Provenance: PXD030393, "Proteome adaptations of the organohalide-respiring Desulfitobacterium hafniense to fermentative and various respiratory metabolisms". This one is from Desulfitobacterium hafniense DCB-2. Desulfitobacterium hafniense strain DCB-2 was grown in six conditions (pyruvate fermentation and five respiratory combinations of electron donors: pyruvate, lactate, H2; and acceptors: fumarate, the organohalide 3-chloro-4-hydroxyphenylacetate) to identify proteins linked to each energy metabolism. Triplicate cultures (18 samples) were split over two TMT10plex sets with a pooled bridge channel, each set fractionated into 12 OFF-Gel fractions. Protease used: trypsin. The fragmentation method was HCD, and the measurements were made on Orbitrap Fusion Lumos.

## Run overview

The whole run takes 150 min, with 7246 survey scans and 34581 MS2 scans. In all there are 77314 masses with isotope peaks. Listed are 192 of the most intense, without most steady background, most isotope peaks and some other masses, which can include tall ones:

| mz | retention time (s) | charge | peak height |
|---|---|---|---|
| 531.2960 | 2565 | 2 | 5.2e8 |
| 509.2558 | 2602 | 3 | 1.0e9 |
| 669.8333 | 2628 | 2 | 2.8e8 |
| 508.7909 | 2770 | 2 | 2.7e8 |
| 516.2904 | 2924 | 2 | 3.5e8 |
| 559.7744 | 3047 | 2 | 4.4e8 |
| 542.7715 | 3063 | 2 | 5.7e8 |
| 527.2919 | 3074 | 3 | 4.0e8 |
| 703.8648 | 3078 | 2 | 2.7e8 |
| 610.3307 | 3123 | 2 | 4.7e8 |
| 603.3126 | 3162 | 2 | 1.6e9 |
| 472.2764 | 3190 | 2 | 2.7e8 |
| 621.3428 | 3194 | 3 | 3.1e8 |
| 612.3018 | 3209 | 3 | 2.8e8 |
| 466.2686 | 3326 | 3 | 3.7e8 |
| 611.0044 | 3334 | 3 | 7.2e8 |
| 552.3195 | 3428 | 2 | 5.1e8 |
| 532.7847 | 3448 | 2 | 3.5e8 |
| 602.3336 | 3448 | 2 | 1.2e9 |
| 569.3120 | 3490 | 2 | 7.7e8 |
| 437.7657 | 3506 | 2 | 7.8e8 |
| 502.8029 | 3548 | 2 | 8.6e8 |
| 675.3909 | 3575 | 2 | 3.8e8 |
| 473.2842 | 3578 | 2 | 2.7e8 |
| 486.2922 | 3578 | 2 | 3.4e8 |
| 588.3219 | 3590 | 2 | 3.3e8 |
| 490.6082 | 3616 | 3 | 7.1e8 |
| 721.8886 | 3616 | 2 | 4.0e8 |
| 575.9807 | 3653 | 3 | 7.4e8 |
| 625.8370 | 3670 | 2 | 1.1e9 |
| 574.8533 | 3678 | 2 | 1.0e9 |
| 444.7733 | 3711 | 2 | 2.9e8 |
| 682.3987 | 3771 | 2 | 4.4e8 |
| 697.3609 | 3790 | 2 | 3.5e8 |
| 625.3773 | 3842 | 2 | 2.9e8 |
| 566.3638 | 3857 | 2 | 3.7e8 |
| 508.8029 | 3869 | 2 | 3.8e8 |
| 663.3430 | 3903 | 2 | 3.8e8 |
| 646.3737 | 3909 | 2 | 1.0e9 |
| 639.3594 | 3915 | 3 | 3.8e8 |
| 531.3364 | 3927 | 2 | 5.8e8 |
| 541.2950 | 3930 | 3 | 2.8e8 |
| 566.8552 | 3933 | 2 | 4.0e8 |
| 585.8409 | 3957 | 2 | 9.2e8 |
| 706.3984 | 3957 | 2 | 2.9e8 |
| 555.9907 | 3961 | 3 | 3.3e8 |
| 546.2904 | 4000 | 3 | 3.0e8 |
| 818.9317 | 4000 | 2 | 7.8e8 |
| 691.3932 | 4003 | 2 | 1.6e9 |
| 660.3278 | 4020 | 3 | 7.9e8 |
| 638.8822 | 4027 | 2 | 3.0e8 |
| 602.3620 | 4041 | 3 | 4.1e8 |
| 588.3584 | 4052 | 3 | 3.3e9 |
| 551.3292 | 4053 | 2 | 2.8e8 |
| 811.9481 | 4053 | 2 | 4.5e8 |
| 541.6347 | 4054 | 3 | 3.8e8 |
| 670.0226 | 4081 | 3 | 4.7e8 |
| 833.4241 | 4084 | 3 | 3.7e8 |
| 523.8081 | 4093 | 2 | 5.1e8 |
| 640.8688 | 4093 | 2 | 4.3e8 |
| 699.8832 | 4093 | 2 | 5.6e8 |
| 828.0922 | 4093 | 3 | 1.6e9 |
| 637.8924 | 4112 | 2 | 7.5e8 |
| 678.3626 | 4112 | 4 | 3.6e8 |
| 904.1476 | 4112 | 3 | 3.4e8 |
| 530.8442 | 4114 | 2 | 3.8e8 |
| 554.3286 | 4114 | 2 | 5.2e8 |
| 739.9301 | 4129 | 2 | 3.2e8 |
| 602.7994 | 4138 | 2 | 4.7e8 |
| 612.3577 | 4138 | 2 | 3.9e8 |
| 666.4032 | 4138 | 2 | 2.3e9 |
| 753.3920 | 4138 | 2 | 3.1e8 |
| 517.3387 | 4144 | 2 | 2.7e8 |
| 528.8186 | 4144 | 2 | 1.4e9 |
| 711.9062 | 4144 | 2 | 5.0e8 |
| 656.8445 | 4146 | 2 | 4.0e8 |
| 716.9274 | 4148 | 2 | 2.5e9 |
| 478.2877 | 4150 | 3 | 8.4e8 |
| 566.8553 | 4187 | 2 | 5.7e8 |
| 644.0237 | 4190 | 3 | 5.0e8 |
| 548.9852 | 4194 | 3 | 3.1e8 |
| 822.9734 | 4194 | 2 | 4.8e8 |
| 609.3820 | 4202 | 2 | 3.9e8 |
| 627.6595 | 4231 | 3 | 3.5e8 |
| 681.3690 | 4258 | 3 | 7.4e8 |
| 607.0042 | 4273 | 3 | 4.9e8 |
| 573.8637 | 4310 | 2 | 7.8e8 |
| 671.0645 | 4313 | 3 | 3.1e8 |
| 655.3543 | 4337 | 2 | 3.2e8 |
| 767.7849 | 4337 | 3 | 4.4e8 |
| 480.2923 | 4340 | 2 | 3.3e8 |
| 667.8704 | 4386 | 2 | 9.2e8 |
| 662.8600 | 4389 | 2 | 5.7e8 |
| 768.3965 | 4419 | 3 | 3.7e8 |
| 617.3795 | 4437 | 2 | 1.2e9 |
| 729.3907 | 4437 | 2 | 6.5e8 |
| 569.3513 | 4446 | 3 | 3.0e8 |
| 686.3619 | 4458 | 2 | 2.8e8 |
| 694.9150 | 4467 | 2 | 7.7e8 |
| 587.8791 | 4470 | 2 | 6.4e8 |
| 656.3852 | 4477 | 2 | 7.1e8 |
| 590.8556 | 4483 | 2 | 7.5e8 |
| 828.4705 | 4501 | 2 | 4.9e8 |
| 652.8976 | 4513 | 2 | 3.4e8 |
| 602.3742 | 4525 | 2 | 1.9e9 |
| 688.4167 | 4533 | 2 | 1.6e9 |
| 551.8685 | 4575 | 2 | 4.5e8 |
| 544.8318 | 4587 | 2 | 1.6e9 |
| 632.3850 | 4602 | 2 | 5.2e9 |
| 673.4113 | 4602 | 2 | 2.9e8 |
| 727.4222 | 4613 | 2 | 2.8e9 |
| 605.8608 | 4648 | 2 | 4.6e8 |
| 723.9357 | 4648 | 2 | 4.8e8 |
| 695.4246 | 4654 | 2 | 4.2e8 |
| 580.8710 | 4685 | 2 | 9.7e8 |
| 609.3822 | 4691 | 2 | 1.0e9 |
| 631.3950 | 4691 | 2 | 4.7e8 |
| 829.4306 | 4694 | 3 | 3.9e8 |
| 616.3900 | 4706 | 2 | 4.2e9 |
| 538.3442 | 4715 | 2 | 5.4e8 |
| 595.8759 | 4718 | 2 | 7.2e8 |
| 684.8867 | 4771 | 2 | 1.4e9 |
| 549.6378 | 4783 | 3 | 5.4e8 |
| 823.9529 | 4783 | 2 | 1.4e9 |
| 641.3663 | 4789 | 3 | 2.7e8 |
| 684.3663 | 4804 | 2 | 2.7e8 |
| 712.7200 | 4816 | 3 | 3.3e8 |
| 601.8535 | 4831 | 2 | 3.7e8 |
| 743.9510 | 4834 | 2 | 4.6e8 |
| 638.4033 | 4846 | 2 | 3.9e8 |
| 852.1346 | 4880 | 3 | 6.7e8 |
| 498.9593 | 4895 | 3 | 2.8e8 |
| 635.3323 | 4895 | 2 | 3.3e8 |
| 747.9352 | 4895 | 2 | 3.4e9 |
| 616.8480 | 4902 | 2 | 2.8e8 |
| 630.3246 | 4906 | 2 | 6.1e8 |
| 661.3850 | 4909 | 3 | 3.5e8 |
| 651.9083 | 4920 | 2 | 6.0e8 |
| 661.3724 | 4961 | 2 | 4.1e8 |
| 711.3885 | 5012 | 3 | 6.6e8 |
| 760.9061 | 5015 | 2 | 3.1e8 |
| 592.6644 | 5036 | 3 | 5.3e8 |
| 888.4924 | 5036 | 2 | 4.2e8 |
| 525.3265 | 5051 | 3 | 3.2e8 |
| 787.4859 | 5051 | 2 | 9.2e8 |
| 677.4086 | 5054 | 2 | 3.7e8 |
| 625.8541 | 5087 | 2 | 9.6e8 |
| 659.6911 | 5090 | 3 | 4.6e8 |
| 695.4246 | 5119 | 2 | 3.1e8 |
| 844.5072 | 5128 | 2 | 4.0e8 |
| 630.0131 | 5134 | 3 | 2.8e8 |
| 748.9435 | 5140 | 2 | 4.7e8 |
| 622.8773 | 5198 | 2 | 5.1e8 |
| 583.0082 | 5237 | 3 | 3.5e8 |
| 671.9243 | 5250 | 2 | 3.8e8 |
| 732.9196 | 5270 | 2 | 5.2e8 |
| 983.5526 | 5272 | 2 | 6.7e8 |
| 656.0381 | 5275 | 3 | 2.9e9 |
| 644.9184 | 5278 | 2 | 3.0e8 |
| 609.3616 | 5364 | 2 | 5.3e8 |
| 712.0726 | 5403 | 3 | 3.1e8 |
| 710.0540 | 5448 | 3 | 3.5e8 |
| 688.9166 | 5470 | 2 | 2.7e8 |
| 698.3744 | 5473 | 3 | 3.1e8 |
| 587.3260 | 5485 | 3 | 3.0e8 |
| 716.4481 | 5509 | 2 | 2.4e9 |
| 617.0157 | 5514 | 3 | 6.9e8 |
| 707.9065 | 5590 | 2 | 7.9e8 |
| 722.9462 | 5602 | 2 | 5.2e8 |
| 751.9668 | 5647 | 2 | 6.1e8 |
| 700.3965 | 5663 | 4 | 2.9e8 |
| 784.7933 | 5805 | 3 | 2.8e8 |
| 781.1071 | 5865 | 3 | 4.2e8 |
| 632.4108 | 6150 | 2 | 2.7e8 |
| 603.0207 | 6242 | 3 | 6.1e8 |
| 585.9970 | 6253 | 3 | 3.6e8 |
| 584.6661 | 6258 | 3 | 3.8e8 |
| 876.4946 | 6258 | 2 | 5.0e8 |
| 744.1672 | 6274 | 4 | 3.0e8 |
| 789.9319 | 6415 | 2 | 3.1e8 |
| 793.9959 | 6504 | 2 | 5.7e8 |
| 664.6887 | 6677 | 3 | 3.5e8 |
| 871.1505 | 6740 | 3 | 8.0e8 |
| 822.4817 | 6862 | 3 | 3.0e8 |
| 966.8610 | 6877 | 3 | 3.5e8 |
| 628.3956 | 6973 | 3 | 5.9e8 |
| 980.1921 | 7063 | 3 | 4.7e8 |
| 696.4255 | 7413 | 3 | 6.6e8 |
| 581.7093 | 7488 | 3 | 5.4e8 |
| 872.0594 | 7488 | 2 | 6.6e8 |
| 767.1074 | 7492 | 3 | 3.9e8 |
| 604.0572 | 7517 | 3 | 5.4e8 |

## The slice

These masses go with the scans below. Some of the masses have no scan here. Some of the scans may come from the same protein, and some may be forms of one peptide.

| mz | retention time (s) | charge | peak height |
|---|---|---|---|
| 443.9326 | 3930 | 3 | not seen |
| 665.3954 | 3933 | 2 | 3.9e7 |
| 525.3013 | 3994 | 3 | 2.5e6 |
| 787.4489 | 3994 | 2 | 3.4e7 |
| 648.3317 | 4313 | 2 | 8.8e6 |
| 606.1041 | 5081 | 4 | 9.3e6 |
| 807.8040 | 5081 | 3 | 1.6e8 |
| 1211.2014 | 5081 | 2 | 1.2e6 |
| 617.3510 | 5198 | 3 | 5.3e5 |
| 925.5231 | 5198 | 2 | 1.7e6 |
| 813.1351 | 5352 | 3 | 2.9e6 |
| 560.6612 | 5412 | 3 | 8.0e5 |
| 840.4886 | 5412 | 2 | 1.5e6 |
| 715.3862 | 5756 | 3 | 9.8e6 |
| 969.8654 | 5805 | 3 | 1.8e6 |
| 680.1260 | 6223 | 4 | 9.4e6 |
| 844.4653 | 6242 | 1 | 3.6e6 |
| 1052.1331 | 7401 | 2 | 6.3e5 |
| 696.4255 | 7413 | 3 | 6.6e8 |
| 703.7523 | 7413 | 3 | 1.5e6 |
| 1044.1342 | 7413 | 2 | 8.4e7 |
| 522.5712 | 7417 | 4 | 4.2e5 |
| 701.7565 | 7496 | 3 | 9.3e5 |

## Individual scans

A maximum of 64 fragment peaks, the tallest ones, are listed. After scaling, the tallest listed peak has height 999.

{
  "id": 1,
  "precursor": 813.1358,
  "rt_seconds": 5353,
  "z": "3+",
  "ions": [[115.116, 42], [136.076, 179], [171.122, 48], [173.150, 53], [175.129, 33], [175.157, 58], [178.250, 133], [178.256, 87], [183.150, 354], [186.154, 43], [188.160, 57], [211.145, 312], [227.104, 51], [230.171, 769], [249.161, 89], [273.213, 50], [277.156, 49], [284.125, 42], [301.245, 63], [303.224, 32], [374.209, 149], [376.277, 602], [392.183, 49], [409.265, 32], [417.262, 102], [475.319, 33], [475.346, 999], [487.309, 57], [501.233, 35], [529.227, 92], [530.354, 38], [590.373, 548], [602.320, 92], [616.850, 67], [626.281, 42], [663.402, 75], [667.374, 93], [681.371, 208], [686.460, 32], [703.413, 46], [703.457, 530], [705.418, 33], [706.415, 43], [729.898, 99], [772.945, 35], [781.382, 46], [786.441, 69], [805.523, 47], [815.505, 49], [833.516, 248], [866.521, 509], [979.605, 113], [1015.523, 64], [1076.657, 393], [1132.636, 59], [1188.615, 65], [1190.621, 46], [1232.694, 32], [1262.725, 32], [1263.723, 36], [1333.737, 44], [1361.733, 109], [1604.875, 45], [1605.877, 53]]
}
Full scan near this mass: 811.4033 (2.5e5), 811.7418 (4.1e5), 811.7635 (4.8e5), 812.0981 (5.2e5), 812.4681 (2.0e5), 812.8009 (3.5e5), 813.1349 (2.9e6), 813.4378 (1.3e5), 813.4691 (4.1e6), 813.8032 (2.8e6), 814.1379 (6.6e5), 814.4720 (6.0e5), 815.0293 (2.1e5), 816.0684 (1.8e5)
Call: unknown

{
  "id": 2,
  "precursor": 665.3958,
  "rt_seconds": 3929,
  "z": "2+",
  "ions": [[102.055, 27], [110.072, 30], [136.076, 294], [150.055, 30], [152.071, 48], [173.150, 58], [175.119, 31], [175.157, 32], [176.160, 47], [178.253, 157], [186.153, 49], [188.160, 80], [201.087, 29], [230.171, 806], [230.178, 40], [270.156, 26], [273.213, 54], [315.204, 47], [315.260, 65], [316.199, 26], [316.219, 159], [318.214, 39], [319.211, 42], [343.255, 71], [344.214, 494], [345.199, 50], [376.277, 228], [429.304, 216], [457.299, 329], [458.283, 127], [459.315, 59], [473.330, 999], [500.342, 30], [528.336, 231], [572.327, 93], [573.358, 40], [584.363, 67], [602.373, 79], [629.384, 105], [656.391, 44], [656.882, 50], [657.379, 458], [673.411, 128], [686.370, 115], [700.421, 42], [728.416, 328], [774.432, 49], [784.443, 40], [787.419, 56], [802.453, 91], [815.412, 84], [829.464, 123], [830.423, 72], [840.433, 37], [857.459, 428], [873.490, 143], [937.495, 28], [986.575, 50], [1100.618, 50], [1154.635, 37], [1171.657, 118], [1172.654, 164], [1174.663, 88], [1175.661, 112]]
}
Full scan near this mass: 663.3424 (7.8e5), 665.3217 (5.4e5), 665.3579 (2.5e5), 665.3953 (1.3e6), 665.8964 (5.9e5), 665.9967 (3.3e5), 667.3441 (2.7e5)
Call: [TMT6plex]-NLAQ[Deamidated]AEPK[TMT6plex] (confident)
Marked peaks:
102.055 imm. E
201.087 AQ[Deamidated] internal
230.171 intact tag
316.219 a1+
344.214 b1+
376.277 y1+
429.304 a2+
457.299 b2+
473.330 y2+
500.342 a3+
528.336 b3+
584.363 y3-H2O+
602.373 y3+
629.384 a4+
656.391 prec-H2O++
656.882 prec-NH3++
657.379 b4+
673.411 y4+
700.421 a5+
728.416 b5+
784.443 y5-H2O+
802.453 y5+
829.464 a6+
840.433 b6-NH3+
857.459 b6+
873.490 y6+
937.495 b7-NH3+
986.575 y7+

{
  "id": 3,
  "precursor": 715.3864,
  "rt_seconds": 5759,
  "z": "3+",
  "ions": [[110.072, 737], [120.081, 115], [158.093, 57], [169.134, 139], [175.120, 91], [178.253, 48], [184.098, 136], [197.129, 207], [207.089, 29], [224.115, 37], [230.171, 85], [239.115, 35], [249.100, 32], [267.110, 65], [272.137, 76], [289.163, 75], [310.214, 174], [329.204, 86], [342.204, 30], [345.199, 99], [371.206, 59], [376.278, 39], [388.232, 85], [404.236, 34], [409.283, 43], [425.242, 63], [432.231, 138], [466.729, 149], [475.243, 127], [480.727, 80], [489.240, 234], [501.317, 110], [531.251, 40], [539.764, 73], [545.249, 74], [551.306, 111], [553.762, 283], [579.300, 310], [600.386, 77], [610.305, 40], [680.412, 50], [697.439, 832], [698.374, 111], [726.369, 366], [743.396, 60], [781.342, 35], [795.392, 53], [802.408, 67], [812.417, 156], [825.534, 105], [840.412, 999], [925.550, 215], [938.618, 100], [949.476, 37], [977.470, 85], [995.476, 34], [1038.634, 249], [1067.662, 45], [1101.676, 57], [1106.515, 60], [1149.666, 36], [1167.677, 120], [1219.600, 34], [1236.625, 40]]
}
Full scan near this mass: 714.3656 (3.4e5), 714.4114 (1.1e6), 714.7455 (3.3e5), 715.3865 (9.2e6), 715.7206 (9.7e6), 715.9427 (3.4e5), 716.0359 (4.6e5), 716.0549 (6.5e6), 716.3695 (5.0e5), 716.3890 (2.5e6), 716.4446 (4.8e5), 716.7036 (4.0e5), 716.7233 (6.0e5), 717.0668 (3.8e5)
Call: [TMT6plex]-DSFFNHEIK[Succinyl]PVIVGGR (fairly confident)
Marked peaks:
110.072 imm. H
120.081 imm. F
158.093 y1-NH3+
169.134 PV-CO internal
175.120 y1+
197.129 PV internal
230.171 intact tag
239.115 HE-CO internal
249.100 HE-H2O internal
267.110 HE internal
272.137 y3-NH3+
289.163 y3+
310.214 PVI internal
342.204 IK[Succinyl] internal
345.199 b1+
371.206 y4-NH3+
388.232 y4+
404.236 a2+
409.283 PVIV internal
425.242 K[Succinyl]PV internal
432.231 b2+
480.727 b6-NH3++
489.240 b6++
501.317 y5+
545.249 b7-NH3++
551.306 a3+
553.762 b7++
579.300 b3+
600.386 y6+
610.305 b8++
680.412 y7-NH3+
697.439 y7+
698.374 a4+
726.369 b4+
812.417 a5+
840.412 b5+
925.550 y8+
949.476 a6+
977.470 b6+
1038.634 y9+
1106.515 b7+
1149.666 y10-H2O+
1167.677 y10+
1219.600 b8+

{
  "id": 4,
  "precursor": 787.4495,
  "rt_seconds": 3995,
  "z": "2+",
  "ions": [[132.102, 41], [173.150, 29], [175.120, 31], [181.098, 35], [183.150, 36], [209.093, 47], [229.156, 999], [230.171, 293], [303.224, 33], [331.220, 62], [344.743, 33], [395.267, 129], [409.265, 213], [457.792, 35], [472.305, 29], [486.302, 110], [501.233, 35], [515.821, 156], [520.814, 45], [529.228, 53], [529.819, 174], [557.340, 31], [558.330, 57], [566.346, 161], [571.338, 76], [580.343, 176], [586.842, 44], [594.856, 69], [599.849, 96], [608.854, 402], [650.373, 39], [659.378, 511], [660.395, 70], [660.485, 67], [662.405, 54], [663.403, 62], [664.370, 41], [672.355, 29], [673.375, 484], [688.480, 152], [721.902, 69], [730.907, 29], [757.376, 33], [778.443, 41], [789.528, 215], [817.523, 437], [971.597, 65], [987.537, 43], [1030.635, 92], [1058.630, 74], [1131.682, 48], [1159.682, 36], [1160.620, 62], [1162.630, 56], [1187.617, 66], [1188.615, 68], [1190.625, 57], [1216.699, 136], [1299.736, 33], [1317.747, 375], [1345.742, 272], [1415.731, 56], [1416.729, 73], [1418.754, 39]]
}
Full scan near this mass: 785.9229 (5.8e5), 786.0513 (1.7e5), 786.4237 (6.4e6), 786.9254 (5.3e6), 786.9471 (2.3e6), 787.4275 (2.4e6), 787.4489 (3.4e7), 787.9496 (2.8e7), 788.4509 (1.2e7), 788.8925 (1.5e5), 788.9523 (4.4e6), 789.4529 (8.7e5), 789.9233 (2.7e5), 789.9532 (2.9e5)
Call: [TMT6plex]-TK[TMT6plex]EPGSTGEPL (confident)
Marked peaks:
132.102 y1+
229.156 y2+
230.171 intact tag
303.224 a1+
331.220 b1+
486.302 b5++
520.814 b6-H2O++
529.228 PGSTGE internal
529.819 b6++
571.338 b7-H2O++
580.343 b7++
599.849 b8-H2O++
608.854 b8++
660.485 a2+
664.370 b9-H2O++
673.375 b9++
688.480 b2+
721.902 b10++
757.376 y8+
778.443 prec-H2O++
789.528 a3+
817.523 b3+
971.597 b5+
1030.635 a6+
1058.630 b6+
1131.682 a7+
1159.682 b7+
1216.699 b8+
1317.747 a9+
1345.742 b9+

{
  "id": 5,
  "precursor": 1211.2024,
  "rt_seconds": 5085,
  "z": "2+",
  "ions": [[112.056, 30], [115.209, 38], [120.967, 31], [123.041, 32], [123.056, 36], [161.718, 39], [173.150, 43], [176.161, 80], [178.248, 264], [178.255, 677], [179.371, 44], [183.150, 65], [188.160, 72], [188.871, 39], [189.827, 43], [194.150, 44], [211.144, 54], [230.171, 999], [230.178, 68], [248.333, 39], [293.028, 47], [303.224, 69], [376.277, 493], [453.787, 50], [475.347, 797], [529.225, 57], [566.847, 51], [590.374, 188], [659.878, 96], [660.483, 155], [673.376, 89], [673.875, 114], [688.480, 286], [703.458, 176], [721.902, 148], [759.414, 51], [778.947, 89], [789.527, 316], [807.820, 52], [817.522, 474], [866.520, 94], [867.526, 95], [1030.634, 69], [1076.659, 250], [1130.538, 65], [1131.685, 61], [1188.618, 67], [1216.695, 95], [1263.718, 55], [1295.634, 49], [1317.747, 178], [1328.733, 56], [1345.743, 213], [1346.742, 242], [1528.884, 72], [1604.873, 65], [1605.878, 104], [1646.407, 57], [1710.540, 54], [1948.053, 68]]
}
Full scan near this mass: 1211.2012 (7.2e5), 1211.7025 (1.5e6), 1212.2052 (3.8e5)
Against scan 4, the neutral mass is about 847.51 Da heavier. The peaks in common include that scan's b2+, b3+, b8+, b9+, b9++ and b10++. Moved by the same mass: that scan's y2+ to 1076.659 (y7+ here), y8+ to 1604.873 (y13+ here).
Call: [TMT6plex]-TK[TMT6plex]EPGSTGEPLYLDVK[TMT6plex] (confident)
Marked peaks:
183.150 PL-CO internal
211.144 PL internal
230.171 intact tag
303.224 a1+
376.277 y1+
475.347 y2+
529.225 PGSTGE internal
590.374 y3+
660.483 a2+
673.376 b9++
673.875 y10-NH3++
688.480 b2+
703.458 y4+
721.902 b10++
789.527 a3+
817.522 b3+
866.520 y5+
867.526 y5+ iso1
1076.659 y7+
1216.695 b8+
1317.747 a9+
1345.743 b9+
1346.742 y10-NH3+
1604.873 y13+
1605.878 y13+ iso1

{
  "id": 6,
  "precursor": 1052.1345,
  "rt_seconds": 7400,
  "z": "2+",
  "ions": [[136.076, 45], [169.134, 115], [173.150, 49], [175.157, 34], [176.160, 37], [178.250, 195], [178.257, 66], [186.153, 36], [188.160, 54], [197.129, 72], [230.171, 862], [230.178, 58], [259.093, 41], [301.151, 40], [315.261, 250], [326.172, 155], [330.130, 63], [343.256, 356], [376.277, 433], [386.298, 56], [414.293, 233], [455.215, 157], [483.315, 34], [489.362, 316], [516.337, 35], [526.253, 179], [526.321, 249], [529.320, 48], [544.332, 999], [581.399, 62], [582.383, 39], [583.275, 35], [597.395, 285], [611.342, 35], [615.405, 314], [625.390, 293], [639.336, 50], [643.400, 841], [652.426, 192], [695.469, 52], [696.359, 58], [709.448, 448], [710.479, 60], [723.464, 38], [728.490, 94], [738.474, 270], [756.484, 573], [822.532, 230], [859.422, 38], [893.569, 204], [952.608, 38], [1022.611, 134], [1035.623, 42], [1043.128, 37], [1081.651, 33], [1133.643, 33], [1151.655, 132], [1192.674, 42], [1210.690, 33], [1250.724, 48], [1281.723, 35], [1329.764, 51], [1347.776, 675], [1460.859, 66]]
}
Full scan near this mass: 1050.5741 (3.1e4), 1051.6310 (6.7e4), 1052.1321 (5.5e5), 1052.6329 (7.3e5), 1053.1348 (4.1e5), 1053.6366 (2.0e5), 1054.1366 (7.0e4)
Call: unknown

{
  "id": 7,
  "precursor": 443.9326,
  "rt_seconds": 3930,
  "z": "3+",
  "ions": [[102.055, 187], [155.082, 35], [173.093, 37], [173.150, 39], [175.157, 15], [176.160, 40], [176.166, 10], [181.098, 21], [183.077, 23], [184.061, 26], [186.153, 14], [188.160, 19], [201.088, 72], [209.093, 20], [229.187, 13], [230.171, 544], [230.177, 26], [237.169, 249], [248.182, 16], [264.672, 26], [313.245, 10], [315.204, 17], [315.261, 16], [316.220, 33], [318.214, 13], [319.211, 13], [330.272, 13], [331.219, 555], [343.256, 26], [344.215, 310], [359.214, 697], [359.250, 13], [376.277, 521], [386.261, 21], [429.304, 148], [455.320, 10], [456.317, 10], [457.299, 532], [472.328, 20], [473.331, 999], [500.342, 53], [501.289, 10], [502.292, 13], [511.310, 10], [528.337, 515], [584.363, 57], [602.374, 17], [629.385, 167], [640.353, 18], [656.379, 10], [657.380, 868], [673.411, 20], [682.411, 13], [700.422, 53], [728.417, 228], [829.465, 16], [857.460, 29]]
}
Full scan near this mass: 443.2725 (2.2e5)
Same neutral mass as scan 2, in a different charge state and at about the same time. Shared peaks include scan 2's b3+, b4+, b5+, b6+, y1+, y2+, y3+ and y4+.
Call: [TMT6plex]-NLAQ[Deamidated]AEPK[TMT6plex] (confident)
Marked peaks:
102.055 imm. E
173.093 AQ[Deamidated]-CO internal
201.088 AQ[Deamidated] internal
230.171 intact tag
237.169 y2++
316.220 a1+
344.215 b1+
359.250 y1-NH3+
376.277 y1+
429.304 a2+
455.320 y2-H2O+
457.299 b2+
473.331 y2+
500.342 a3+
511.310 b3-NH3+
528.337 b3+
584.363 y3-H2O+
602.374 y3+
629.385 a4+
640.353 b4-NH3+
656.379 y4-NH3+
657.380 b4+
673.411 y4+
700.422 a5+
728.417 b5+
829.465 a6+
857.460 b6+

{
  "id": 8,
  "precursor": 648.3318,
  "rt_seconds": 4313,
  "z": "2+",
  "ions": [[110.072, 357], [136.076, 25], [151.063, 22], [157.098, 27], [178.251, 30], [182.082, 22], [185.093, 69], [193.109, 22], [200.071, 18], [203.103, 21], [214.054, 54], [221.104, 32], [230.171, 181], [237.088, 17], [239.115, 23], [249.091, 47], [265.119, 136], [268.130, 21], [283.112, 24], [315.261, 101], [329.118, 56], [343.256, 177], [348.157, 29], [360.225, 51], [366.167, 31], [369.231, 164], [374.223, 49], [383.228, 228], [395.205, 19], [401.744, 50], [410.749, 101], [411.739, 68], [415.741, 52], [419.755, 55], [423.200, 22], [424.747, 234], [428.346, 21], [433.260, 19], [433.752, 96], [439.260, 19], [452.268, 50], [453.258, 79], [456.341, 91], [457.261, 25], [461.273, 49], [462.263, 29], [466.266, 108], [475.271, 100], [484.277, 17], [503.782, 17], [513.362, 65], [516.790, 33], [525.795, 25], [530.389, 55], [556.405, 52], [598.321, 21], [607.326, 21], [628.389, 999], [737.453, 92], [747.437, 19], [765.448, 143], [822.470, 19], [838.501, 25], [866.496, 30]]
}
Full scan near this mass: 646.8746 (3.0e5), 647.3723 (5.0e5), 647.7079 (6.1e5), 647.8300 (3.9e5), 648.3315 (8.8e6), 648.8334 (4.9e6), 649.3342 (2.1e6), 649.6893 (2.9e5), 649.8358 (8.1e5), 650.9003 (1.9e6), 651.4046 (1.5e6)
Call: [TMT6plex]-IIGDHTTM[Oxidation]Y (confident)
Marked peaks:
110.072 imm. H
136.076 imm. Y
182.082 y1+
185.093 TT-H2O internal
203.103 TT internal
221.104 HT-H2O internal
230.171 intact tag
239.115 HT internal
249.091 TM[Oxidation] internal
265.119 y2-CH4SO+
315.261 a1+
329.118 y2+
343.256 b1+
366.167 y3-CH4SO+
374.223 b5-H2O++
383.228 b5++
423.200 IGDH internal
424.747 b6-H2O++
428.346 a2+
433.752 b6++
456.341 b2+
475.271 b7-H2O++
484.277 b7++
513.362 b3+
628.389 b4+
737.453 a5+
747.437 b5-H2O+
765.448 b5+
838.501 a6+
866.496 b6+

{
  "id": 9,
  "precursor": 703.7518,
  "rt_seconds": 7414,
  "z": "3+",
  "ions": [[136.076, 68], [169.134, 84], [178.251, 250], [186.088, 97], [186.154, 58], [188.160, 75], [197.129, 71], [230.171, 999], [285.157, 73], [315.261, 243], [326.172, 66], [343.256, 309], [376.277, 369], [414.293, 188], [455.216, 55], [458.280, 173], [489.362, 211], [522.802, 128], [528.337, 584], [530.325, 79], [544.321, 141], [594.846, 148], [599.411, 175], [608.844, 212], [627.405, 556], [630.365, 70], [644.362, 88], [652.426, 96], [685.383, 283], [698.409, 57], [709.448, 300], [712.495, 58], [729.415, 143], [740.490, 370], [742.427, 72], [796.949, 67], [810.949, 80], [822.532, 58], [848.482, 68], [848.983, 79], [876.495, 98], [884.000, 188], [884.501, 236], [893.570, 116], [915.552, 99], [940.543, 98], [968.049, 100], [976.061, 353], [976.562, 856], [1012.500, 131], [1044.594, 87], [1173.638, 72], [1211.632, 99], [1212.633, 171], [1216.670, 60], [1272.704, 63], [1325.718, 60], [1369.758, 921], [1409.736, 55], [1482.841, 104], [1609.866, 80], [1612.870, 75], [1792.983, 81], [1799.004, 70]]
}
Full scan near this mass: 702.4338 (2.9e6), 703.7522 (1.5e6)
Call: none found

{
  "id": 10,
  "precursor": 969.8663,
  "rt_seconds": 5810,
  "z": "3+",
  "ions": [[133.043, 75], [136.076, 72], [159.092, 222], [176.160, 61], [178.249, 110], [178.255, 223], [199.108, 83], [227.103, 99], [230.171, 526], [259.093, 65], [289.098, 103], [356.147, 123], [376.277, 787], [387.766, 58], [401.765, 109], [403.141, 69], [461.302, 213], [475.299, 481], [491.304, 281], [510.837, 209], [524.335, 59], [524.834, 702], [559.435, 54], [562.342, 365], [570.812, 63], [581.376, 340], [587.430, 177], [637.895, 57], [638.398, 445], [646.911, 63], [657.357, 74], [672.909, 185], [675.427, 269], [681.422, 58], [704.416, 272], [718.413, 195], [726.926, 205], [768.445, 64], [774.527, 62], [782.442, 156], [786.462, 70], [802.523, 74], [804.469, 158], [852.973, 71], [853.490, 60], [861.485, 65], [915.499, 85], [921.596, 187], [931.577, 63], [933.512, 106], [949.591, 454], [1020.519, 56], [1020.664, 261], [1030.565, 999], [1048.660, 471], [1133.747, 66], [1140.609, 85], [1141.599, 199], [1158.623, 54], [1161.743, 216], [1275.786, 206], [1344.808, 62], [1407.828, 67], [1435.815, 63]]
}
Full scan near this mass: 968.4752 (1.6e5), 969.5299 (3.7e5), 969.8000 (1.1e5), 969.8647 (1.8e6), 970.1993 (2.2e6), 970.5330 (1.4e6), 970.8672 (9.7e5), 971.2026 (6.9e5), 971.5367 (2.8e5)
Call: [TMT6plex]-K[TMT6plex]GGTFVLNC[Carbamidomethyl]QWQPEELADK[TMT6plex] (confident)
Marked peaks:
133.043 imm. C(cam)
159.092 imm. W
199.108 PE-CO internal
227.103 PE internal
230.171 intact tag
259.093 EE internal
289.098 C[Carbamidomethyl]Q internal
356.147 PEE internal
376.277 y1+
401.765 b4++
403.141 NC[Carbamidomethyl]Q internal
475.299 b5++
491.304 y2+
524.834 b6++
559.435 a1+
562.342 y3+
570.812 y8-H2O++
581.376 b7++
587.430 b1+
638.398 b8++
675.427 y4+
718.413 b9++
774.527 a4+
782.442 b10++
786.462 y5-H2O+
802.523 b4+
804.469 y5+
915.499 y6-H2O+
921.596 a5+
931.577 b5-H2O+
933.512 y6+
949.591 b5+
1020.664 a6+
1030.565 y7+
1048.660 b6+
1133.747 a7+
1140.609 y8-H2O+
1141.599 y8-NH3+
1158.623 y8+
1161.743 b7+
1275.786 b8+
1407.828 a9+
1435.815 b9+

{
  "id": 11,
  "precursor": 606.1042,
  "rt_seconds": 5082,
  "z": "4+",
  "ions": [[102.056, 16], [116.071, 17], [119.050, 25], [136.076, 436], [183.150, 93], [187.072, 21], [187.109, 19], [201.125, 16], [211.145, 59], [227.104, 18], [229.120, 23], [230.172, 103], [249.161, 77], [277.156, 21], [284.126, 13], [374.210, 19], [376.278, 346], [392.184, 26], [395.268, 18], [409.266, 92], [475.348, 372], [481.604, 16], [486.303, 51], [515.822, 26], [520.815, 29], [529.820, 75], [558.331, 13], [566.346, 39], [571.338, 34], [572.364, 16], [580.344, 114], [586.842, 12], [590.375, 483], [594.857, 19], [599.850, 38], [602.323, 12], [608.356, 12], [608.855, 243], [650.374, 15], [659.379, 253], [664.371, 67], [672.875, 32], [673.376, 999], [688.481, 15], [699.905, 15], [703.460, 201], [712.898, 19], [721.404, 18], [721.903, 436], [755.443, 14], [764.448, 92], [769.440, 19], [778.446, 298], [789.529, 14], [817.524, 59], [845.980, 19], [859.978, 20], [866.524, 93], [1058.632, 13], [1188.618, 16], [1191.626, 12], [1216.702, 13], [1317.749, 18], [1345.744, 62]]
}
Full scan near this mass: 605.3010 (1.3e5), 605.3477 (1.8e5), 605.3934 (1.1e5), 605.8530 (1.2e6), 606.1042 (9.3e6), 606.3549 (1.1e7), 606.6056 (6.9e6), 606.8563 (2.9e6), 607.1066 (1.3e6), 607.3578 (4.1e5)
The same neutral mass as scan 5, in a different charge state and at about the same time. Shared peaks include scan 5's b9+, b9++, b10++, y1+, y2+, y3+, y4+ and y5+.
Call: [TMT6plex]-TK[TMT6plex]EPGSTGEPLYLDVK[TMT6plex] (confident)
Marked peaks:
102.056 imm. E
136.076 imm. Y
183.150 PL-CO internal
187.072 GE internal
201.125 LD-CO internal
211.145 PL internal
227.104 EP internal
229.120 LD internal
230.172 intact tag
249.161 LY-CO internal
277.156 LY internal
284.126 EPG internal
374.210 PLY internal
376.278 y1+
392.184 YLD internal
409.266 b3++
475.348 y2+
486.303 b5++
520.815 b6-H2O++
529.820 b6++
571.338 b7-H2O++
572.364 y3-H2O+
580.344 b7++
590.375 y3+
599.850 b8-H2O++
602.323 PLYLD internal
608.855 b8++
664.371 b9-H2O++
673.376 b9++
688.481 b2+
703.460 y4+
712.898 b10-H2O++
721.903 b10++
769.440 b11-H2O++
778.446 b11++
789.529 a3+
817.524 b3+
859.978 b12++
866.524 y5+
1058.632 b6+
1216.702 b8+
1317.749 a9+
1345.744 b9+

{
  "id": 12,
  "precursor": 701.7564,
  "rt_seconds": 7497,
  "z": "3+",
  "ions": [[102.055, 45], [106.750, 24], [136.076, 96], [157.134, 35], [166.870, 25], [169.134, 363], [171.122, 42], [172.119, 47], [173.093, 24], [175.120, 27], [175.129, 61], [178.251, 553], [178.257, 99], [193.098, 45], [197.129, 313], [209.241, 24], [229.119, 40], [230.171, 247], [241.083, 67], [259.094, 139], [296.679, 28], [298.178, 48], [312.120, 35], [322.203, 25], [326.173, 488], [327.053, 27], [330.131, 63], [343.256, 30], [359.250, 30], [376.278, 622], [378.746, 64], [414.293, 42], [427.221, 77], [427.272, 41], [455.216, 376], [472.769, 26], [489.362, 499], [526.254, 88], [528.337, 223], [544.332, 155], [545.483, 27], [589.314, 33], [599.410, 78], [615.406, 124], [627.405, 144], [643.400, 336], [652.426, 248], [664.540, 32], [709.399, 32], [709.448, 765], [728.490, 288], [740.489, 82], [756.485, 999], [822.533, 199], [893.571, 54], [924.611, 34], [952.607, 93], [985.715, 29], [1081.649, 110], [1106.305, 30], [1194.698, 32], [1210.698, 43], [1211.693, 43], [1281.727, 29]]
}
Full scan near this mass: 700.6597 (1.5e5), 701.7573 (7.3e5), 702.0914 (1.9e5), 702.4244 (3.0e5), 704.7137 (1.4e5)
Call: unidentified

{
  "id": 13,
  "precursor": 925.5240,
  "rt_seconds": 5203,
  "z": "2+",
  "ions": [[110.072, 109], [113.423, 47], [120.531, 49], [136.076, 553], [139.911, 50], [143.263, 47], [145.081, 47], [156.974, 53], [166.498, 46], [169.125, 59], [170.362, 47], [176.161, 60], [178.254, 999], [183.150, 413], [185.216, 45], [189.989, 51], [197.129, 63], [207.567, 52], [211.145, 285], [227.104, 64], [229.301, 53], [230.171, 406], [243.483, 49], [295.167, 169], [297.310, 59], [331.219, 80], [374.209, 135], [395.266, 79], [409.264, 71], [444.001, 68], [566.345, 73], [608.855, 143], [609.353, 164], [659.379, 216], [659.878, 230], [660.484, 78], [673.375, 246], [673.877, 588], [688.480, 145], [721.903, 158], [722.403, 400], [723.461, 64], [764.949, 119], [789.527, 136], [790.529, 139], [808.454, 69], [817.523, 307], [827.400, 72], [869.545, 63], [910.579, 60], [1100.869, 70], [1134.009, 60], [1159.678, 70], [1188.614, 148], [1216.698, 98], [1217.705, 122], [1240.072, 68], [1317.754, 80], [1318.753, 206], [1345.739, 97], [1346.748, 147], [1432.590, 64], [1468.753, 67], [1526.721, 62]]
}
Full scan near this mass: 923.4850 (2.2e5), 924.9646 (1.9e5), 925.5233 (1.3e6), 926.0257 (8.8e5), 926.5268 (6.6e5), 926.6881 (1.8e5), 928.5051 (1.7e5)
Relative to scan 4, the neutral mass is about 276.15 Da heavier. The peaks in common include scan 4's b2+, b3+, b7+, b8+, b8++, b9+, b9++ and b10++.
Call: [TMT6plex]-TK[TMT6plex]EPGSTGEPLYL (confident)
Marked peaks:
136.076 imm. Y
230.171 intact tag
295.167 y2+
331.219 b1+
374.209 PLY internal
608.855 b8++
609.353 b8++ iso1
660.484 a2+
673.375 b9++
688.480 b2+
721.903 b10++
789.527 a3+
790.529 a3+ iso1
817.523 b3+
1159.678 b7+
1216.698 b8+
1217.705 b8+ iso1
1317.754 a9+
1345.739 b9+
1346.748 b9+ iso1

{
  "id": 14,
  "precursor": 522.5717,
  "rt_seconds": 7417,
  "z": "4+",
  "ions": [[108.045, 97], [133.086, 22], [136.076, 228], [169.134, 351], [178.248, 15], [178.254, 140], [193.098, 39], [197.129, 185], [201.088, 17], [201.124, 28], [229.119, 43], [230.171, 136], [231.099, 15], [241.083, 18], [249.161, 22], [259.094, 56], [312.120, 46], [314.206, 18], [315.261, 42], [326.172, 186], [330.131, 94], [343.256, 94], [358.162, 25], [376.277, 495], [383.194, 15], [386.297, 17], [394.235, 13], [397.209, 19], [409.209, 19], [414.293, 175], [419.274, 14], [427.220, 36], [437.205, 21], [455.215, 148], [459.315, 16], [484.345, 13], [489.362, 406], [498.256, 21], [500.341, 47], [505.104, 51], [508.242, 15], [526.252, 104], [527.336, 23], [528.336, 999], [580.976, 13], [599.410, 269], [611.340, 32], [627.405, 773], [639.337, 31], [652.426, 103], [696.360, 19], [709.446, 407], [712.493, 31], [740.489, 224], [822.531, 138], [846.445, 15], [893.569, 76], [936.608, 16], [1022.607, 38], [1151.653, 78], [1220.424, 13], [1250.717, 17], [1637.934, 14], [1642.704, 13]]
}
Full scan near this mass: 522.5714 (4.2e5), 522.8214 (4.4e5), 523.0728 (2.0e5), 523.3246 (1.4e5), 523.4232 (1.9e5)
Call: [TMT6plex]-LANVIPVEEALGYLK[TMT6plex] (confident)
Marked peaks:
136.076 imm. Y
169.134 PV-CO internal
197.129 PV internal
201.088 EA internal
201.124 VE-CO internal
229.119 VE internal
230.171 intact tag
231.099 EE-CO internal
241.083 EE-H2O internal
259.094 EE internal
312.120 EEA-H2O internal
315.261 a1+
326.172 PVE internal
330.131 EEA internal
343.256 b1+
358.162 VEE internal
376.277 y1+
386.297 a2+
414.293 b2+
455.215 PVEE internal
489.362 y2+
500.341 a3+
526.252 PVEEA internal
528.336 b3+
599.410 a4+
627.405 b4+
639.337 PVEEAL internal
652.426 y3+
709.446 y4+
712.493 a5+
740.489 b5+
822.531 y5+
893.569 y6+
936.608 b7+
1022.607 y7+
1151.653 y8+
1250.717 y9+

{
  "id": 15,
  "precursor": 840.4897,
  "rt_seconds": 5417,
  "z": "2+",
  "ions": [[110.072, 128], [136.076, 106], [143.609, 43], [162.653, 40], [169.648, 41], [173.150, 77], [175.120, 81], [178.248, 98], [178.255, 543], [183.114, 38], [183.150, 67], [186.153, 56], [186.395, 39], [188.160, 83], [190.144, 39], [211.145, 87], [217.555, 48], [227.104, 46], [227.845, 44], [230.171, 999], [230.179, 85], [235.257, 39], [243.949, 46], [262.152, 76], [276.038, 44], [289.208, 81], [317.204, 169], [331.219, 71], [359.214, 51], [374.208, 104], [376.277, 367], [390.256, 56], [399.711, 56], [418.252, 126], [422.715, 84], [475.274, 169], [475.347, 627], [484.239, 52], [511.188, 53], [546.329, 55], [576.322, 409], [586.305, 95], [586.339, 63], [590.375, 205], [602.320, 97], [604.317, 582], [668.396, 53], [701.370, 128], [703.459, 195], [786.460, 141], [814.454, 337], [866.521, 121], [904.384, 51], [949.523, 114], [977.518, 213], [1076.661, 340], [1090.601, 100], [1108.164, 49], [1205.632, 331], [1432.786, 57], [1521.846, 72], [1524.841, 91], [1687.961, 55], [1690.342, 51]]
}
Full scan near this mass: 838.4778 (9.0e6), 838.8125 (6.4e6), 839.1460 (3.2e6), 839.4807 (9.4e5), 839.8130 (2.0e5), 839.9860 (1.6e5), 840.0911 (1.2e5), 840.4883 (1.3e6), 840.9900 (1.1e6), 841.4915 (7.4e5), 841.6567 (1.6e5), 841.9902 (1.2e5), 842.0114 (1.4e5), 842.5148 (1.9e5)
Against scan 11, this peptide measures about 741.42 Da lighter. Recurring here: scan 11's y1+, y2+, y3+, y4+ and y5+. Moved by the same mass: that scan's b6+ to 317.204 (b1+ here), b8+ to 475.274 (b3+ here), b9+ to 604.317 (b4+ here).
Call: [TMT6plex]-STGEPLYLDVK[TMT6plex] (confident)
Marked peaks:
136.076 imm. Y
183.150 PL-CO internal
211.145 PL internal
227.104 EP internal
230.171 intact tag
289.208 a1+
317.204 b1+
374.208 PLY internal
376.277 y1+
390.256 a2+
418.252 b2+
475.274 b3+
475.347 y2+
576.322 a4+
586.305 b4-H2O+
590.375 y3+
602.320 PLYLD internal
604.317 b4+
701.370 b5+
703.459 y4+
786.460 a6+
814.454 b6+
866.521 y5+
949.523 a7+
977.518 b7+
1076.661 y7+
1090.601 b8+
1205.632 b9+

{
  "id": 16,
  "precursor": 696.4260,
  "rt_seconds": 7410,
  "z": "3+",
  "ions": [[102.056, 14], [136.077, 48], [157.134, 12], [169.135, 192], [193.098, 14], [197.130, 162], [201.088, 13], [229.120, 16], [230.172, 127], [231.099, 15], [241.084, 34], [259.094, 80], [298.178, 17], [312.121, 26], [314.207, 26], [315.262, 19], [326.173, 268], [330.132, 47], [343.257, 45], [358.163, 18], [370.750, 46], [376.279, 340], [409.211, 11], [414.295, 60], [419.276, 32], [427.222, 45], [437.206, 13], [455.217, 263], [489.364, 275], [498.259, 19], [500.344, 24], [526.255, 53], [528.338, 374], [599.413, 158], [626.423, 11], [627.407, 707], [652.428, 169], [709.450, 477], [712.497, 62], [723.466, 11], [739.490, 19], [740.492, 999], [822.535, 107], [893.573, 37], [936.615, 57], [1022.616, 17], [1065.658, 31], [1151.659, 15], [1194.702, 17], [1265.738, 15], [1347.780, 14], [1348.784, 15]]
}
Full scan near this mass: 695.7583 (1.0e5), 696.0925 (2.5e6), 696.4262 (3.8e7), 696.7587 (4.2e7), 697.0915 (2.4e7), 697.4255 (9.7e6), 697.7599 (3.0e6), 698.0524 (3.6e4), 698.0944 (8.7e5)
Same neutral mass as scan 14, at another charge and at about the same time. Recurring here: scan 14's y1+, y2+, y3+, y4+, y5+, y6+, y7+ and y8+.
Call: [TMT6plex]-LANVIPVEEALGYLK[TMT6plex] (confident)
Marked peaks:
102.056 imm. E
136.077 imm. Y
169.135 PV-CO internal
197.130 PV internal
201.088 EA internal
229.120 VE internal
230.172 intact tag
231.099 EE-CO internal
241.084 EE-H2O internal
259.094 EE internal
312.121 EEA-H2O internal
315.262 a1+
326.173 PVE internal
330.132 EEA internal
343.257 b1+
358.163 VEE internal
376.279 y1+
414.295 b2+
455.217 PVEE internal
489.364 y2+
500.344 a3+
526.255 PVEEA internal
528.338 b3+
599.413 a4+
627.407 b4+
652.428 y3+
709.450 y4+
712.497 a5+
723.466 b5-NH3+
740.492 b5+
822.535 y5+
893.573 y6+
936.615 b7+
1022.616 y7+
1065.658 b8+
1151.659 y8+
1194.702 b9+
1265.738 b10+
1347.780 y10+
1348.784 y10+ iso1

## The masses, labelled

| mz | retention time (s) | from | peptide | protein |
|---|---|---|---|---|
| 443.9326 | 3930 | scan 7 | [TMT6plex]-NLAQ[Deamidated]AEPK[TMT6plex] | Pyruvate:ferredoxin oxidoreductase (B8FY18) |
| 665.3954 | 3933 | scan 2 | [TMT6plex]-NLAQ[Deamidated]AEPK[TMT6plex] | Pyruvate:ferredoxin oxidoreductase (B8FY18) |
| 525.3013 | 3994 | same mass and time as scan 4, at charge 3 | [TMT6plex]-TK[TMT6plex]EPGSTGEPL | Pyruvate:ferredoxin oxidoreductase (B8FY18) |
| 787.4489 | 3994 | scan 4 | [TMT6plex]-TK[TMT6plex]EPGSTGEPL | Pyruvate:ferredoxin oxidoreductase (B8FY18) |
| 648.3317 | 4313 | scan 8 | [TMT6plex]-IIGDHTTM[Oxidation]Y | Pyruvate:ferredoxin oxidoreductase (B8FY18) |
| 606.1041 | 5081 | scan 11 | [TMT6plex]-TK[TMT6plex]EPGSTGEPLYLDVK[TMT6plex] | Pyruvate:ferredoxin oxidoreductase (B8FY18) |
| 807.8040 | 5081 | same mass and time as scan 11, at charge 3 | [TMT6plex]-TK[TMT6plex]EPGSTGEPLYLDVK[TMT6plex] | Pyruvate:ferredoxin oxidoreductase (B8FY18) |
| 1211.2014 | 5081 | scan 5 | [TMT6plex]-TK[TMT6plex]EPGSTGEPLYLDVK[TMT6plex] | Pyruvate:ferredoxin oxidoreductase (B8FY18) |
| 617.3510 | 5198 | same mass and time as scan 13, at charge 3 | [TMT6plex]-TK[TMT6plex]EPGSTGEPLYL | Pyruvate:ferredoxin oxidoreductase (B8FY18) |
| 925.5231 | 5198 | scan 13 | [TMT6plex]-TK[TMT6plex]EPGSTGEPLYL | Pyruvate:ferredoxin oxidoreductase (B8FY18) |
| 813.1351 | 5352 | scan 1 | no label | - |
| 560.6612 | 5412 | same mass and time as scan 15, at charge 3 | [TMT6plex]-STGEPLYLDVK[TMT6plex] | Pyruvate:ferredoxin oxidoreductase (B8FY18) |
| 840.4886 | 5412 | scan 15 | [TMT6plex]-STGEPLYLDVK[TMT6plex] | Pyruvate:ferredoxin oxidoreductase (B8FY18) |
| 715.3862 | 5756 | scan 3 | [TMT6plex]-DSFFNHEIK[Succinyl]PVIVGGR | Pyruvate:ferredoxin oxidoreductase (B8FY18) |
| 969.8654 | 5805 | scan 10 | [TMT6plex]-K[TMT6plex]GGTFVLNC[Carbamidomethyl]QWQPEELADK[TMT6plex] | Pyruvate:ferredoxin oxidoreductase (B8FY18) |
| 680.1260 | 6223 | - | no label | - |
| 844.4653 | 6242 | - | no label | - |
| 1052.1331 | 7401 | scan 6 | no label | - |
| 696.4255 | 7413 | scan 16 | [TMT6plex]-LANVIPVEEALGYLK[TMT6plex] | Pyruvate:ferredoxin oxidoreductase (B8FY18) |
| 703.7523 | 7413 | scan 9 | no label | - |
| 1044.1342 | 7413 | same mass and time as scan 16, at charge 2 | [TMT6plex]-LANVIPVEEALGYLK[TMT6plex] | Pyruvate:ferredoxin oxidoreductase (B8FY18) |
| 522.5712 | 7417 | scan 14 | [TMT6plex]-LANVIPVEEALGYLK[TMT6plex] | Pyruvate:ferredoxin oxidoreductase (B8FY18) |
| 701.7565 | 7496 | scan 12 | no label | - |

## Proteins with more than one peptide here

- Scans 2, 3, 4, 5, 7, 8, 10, 11, 13, 14, 15 and 16: 9 peptides of Pyruvate:ferredoxin oxidoreductase (Dhaf_0054, B8FY18). These scans cover residues 329-360, 379-386, 438-446, 504-522 and 567-581 of its 1176 residues.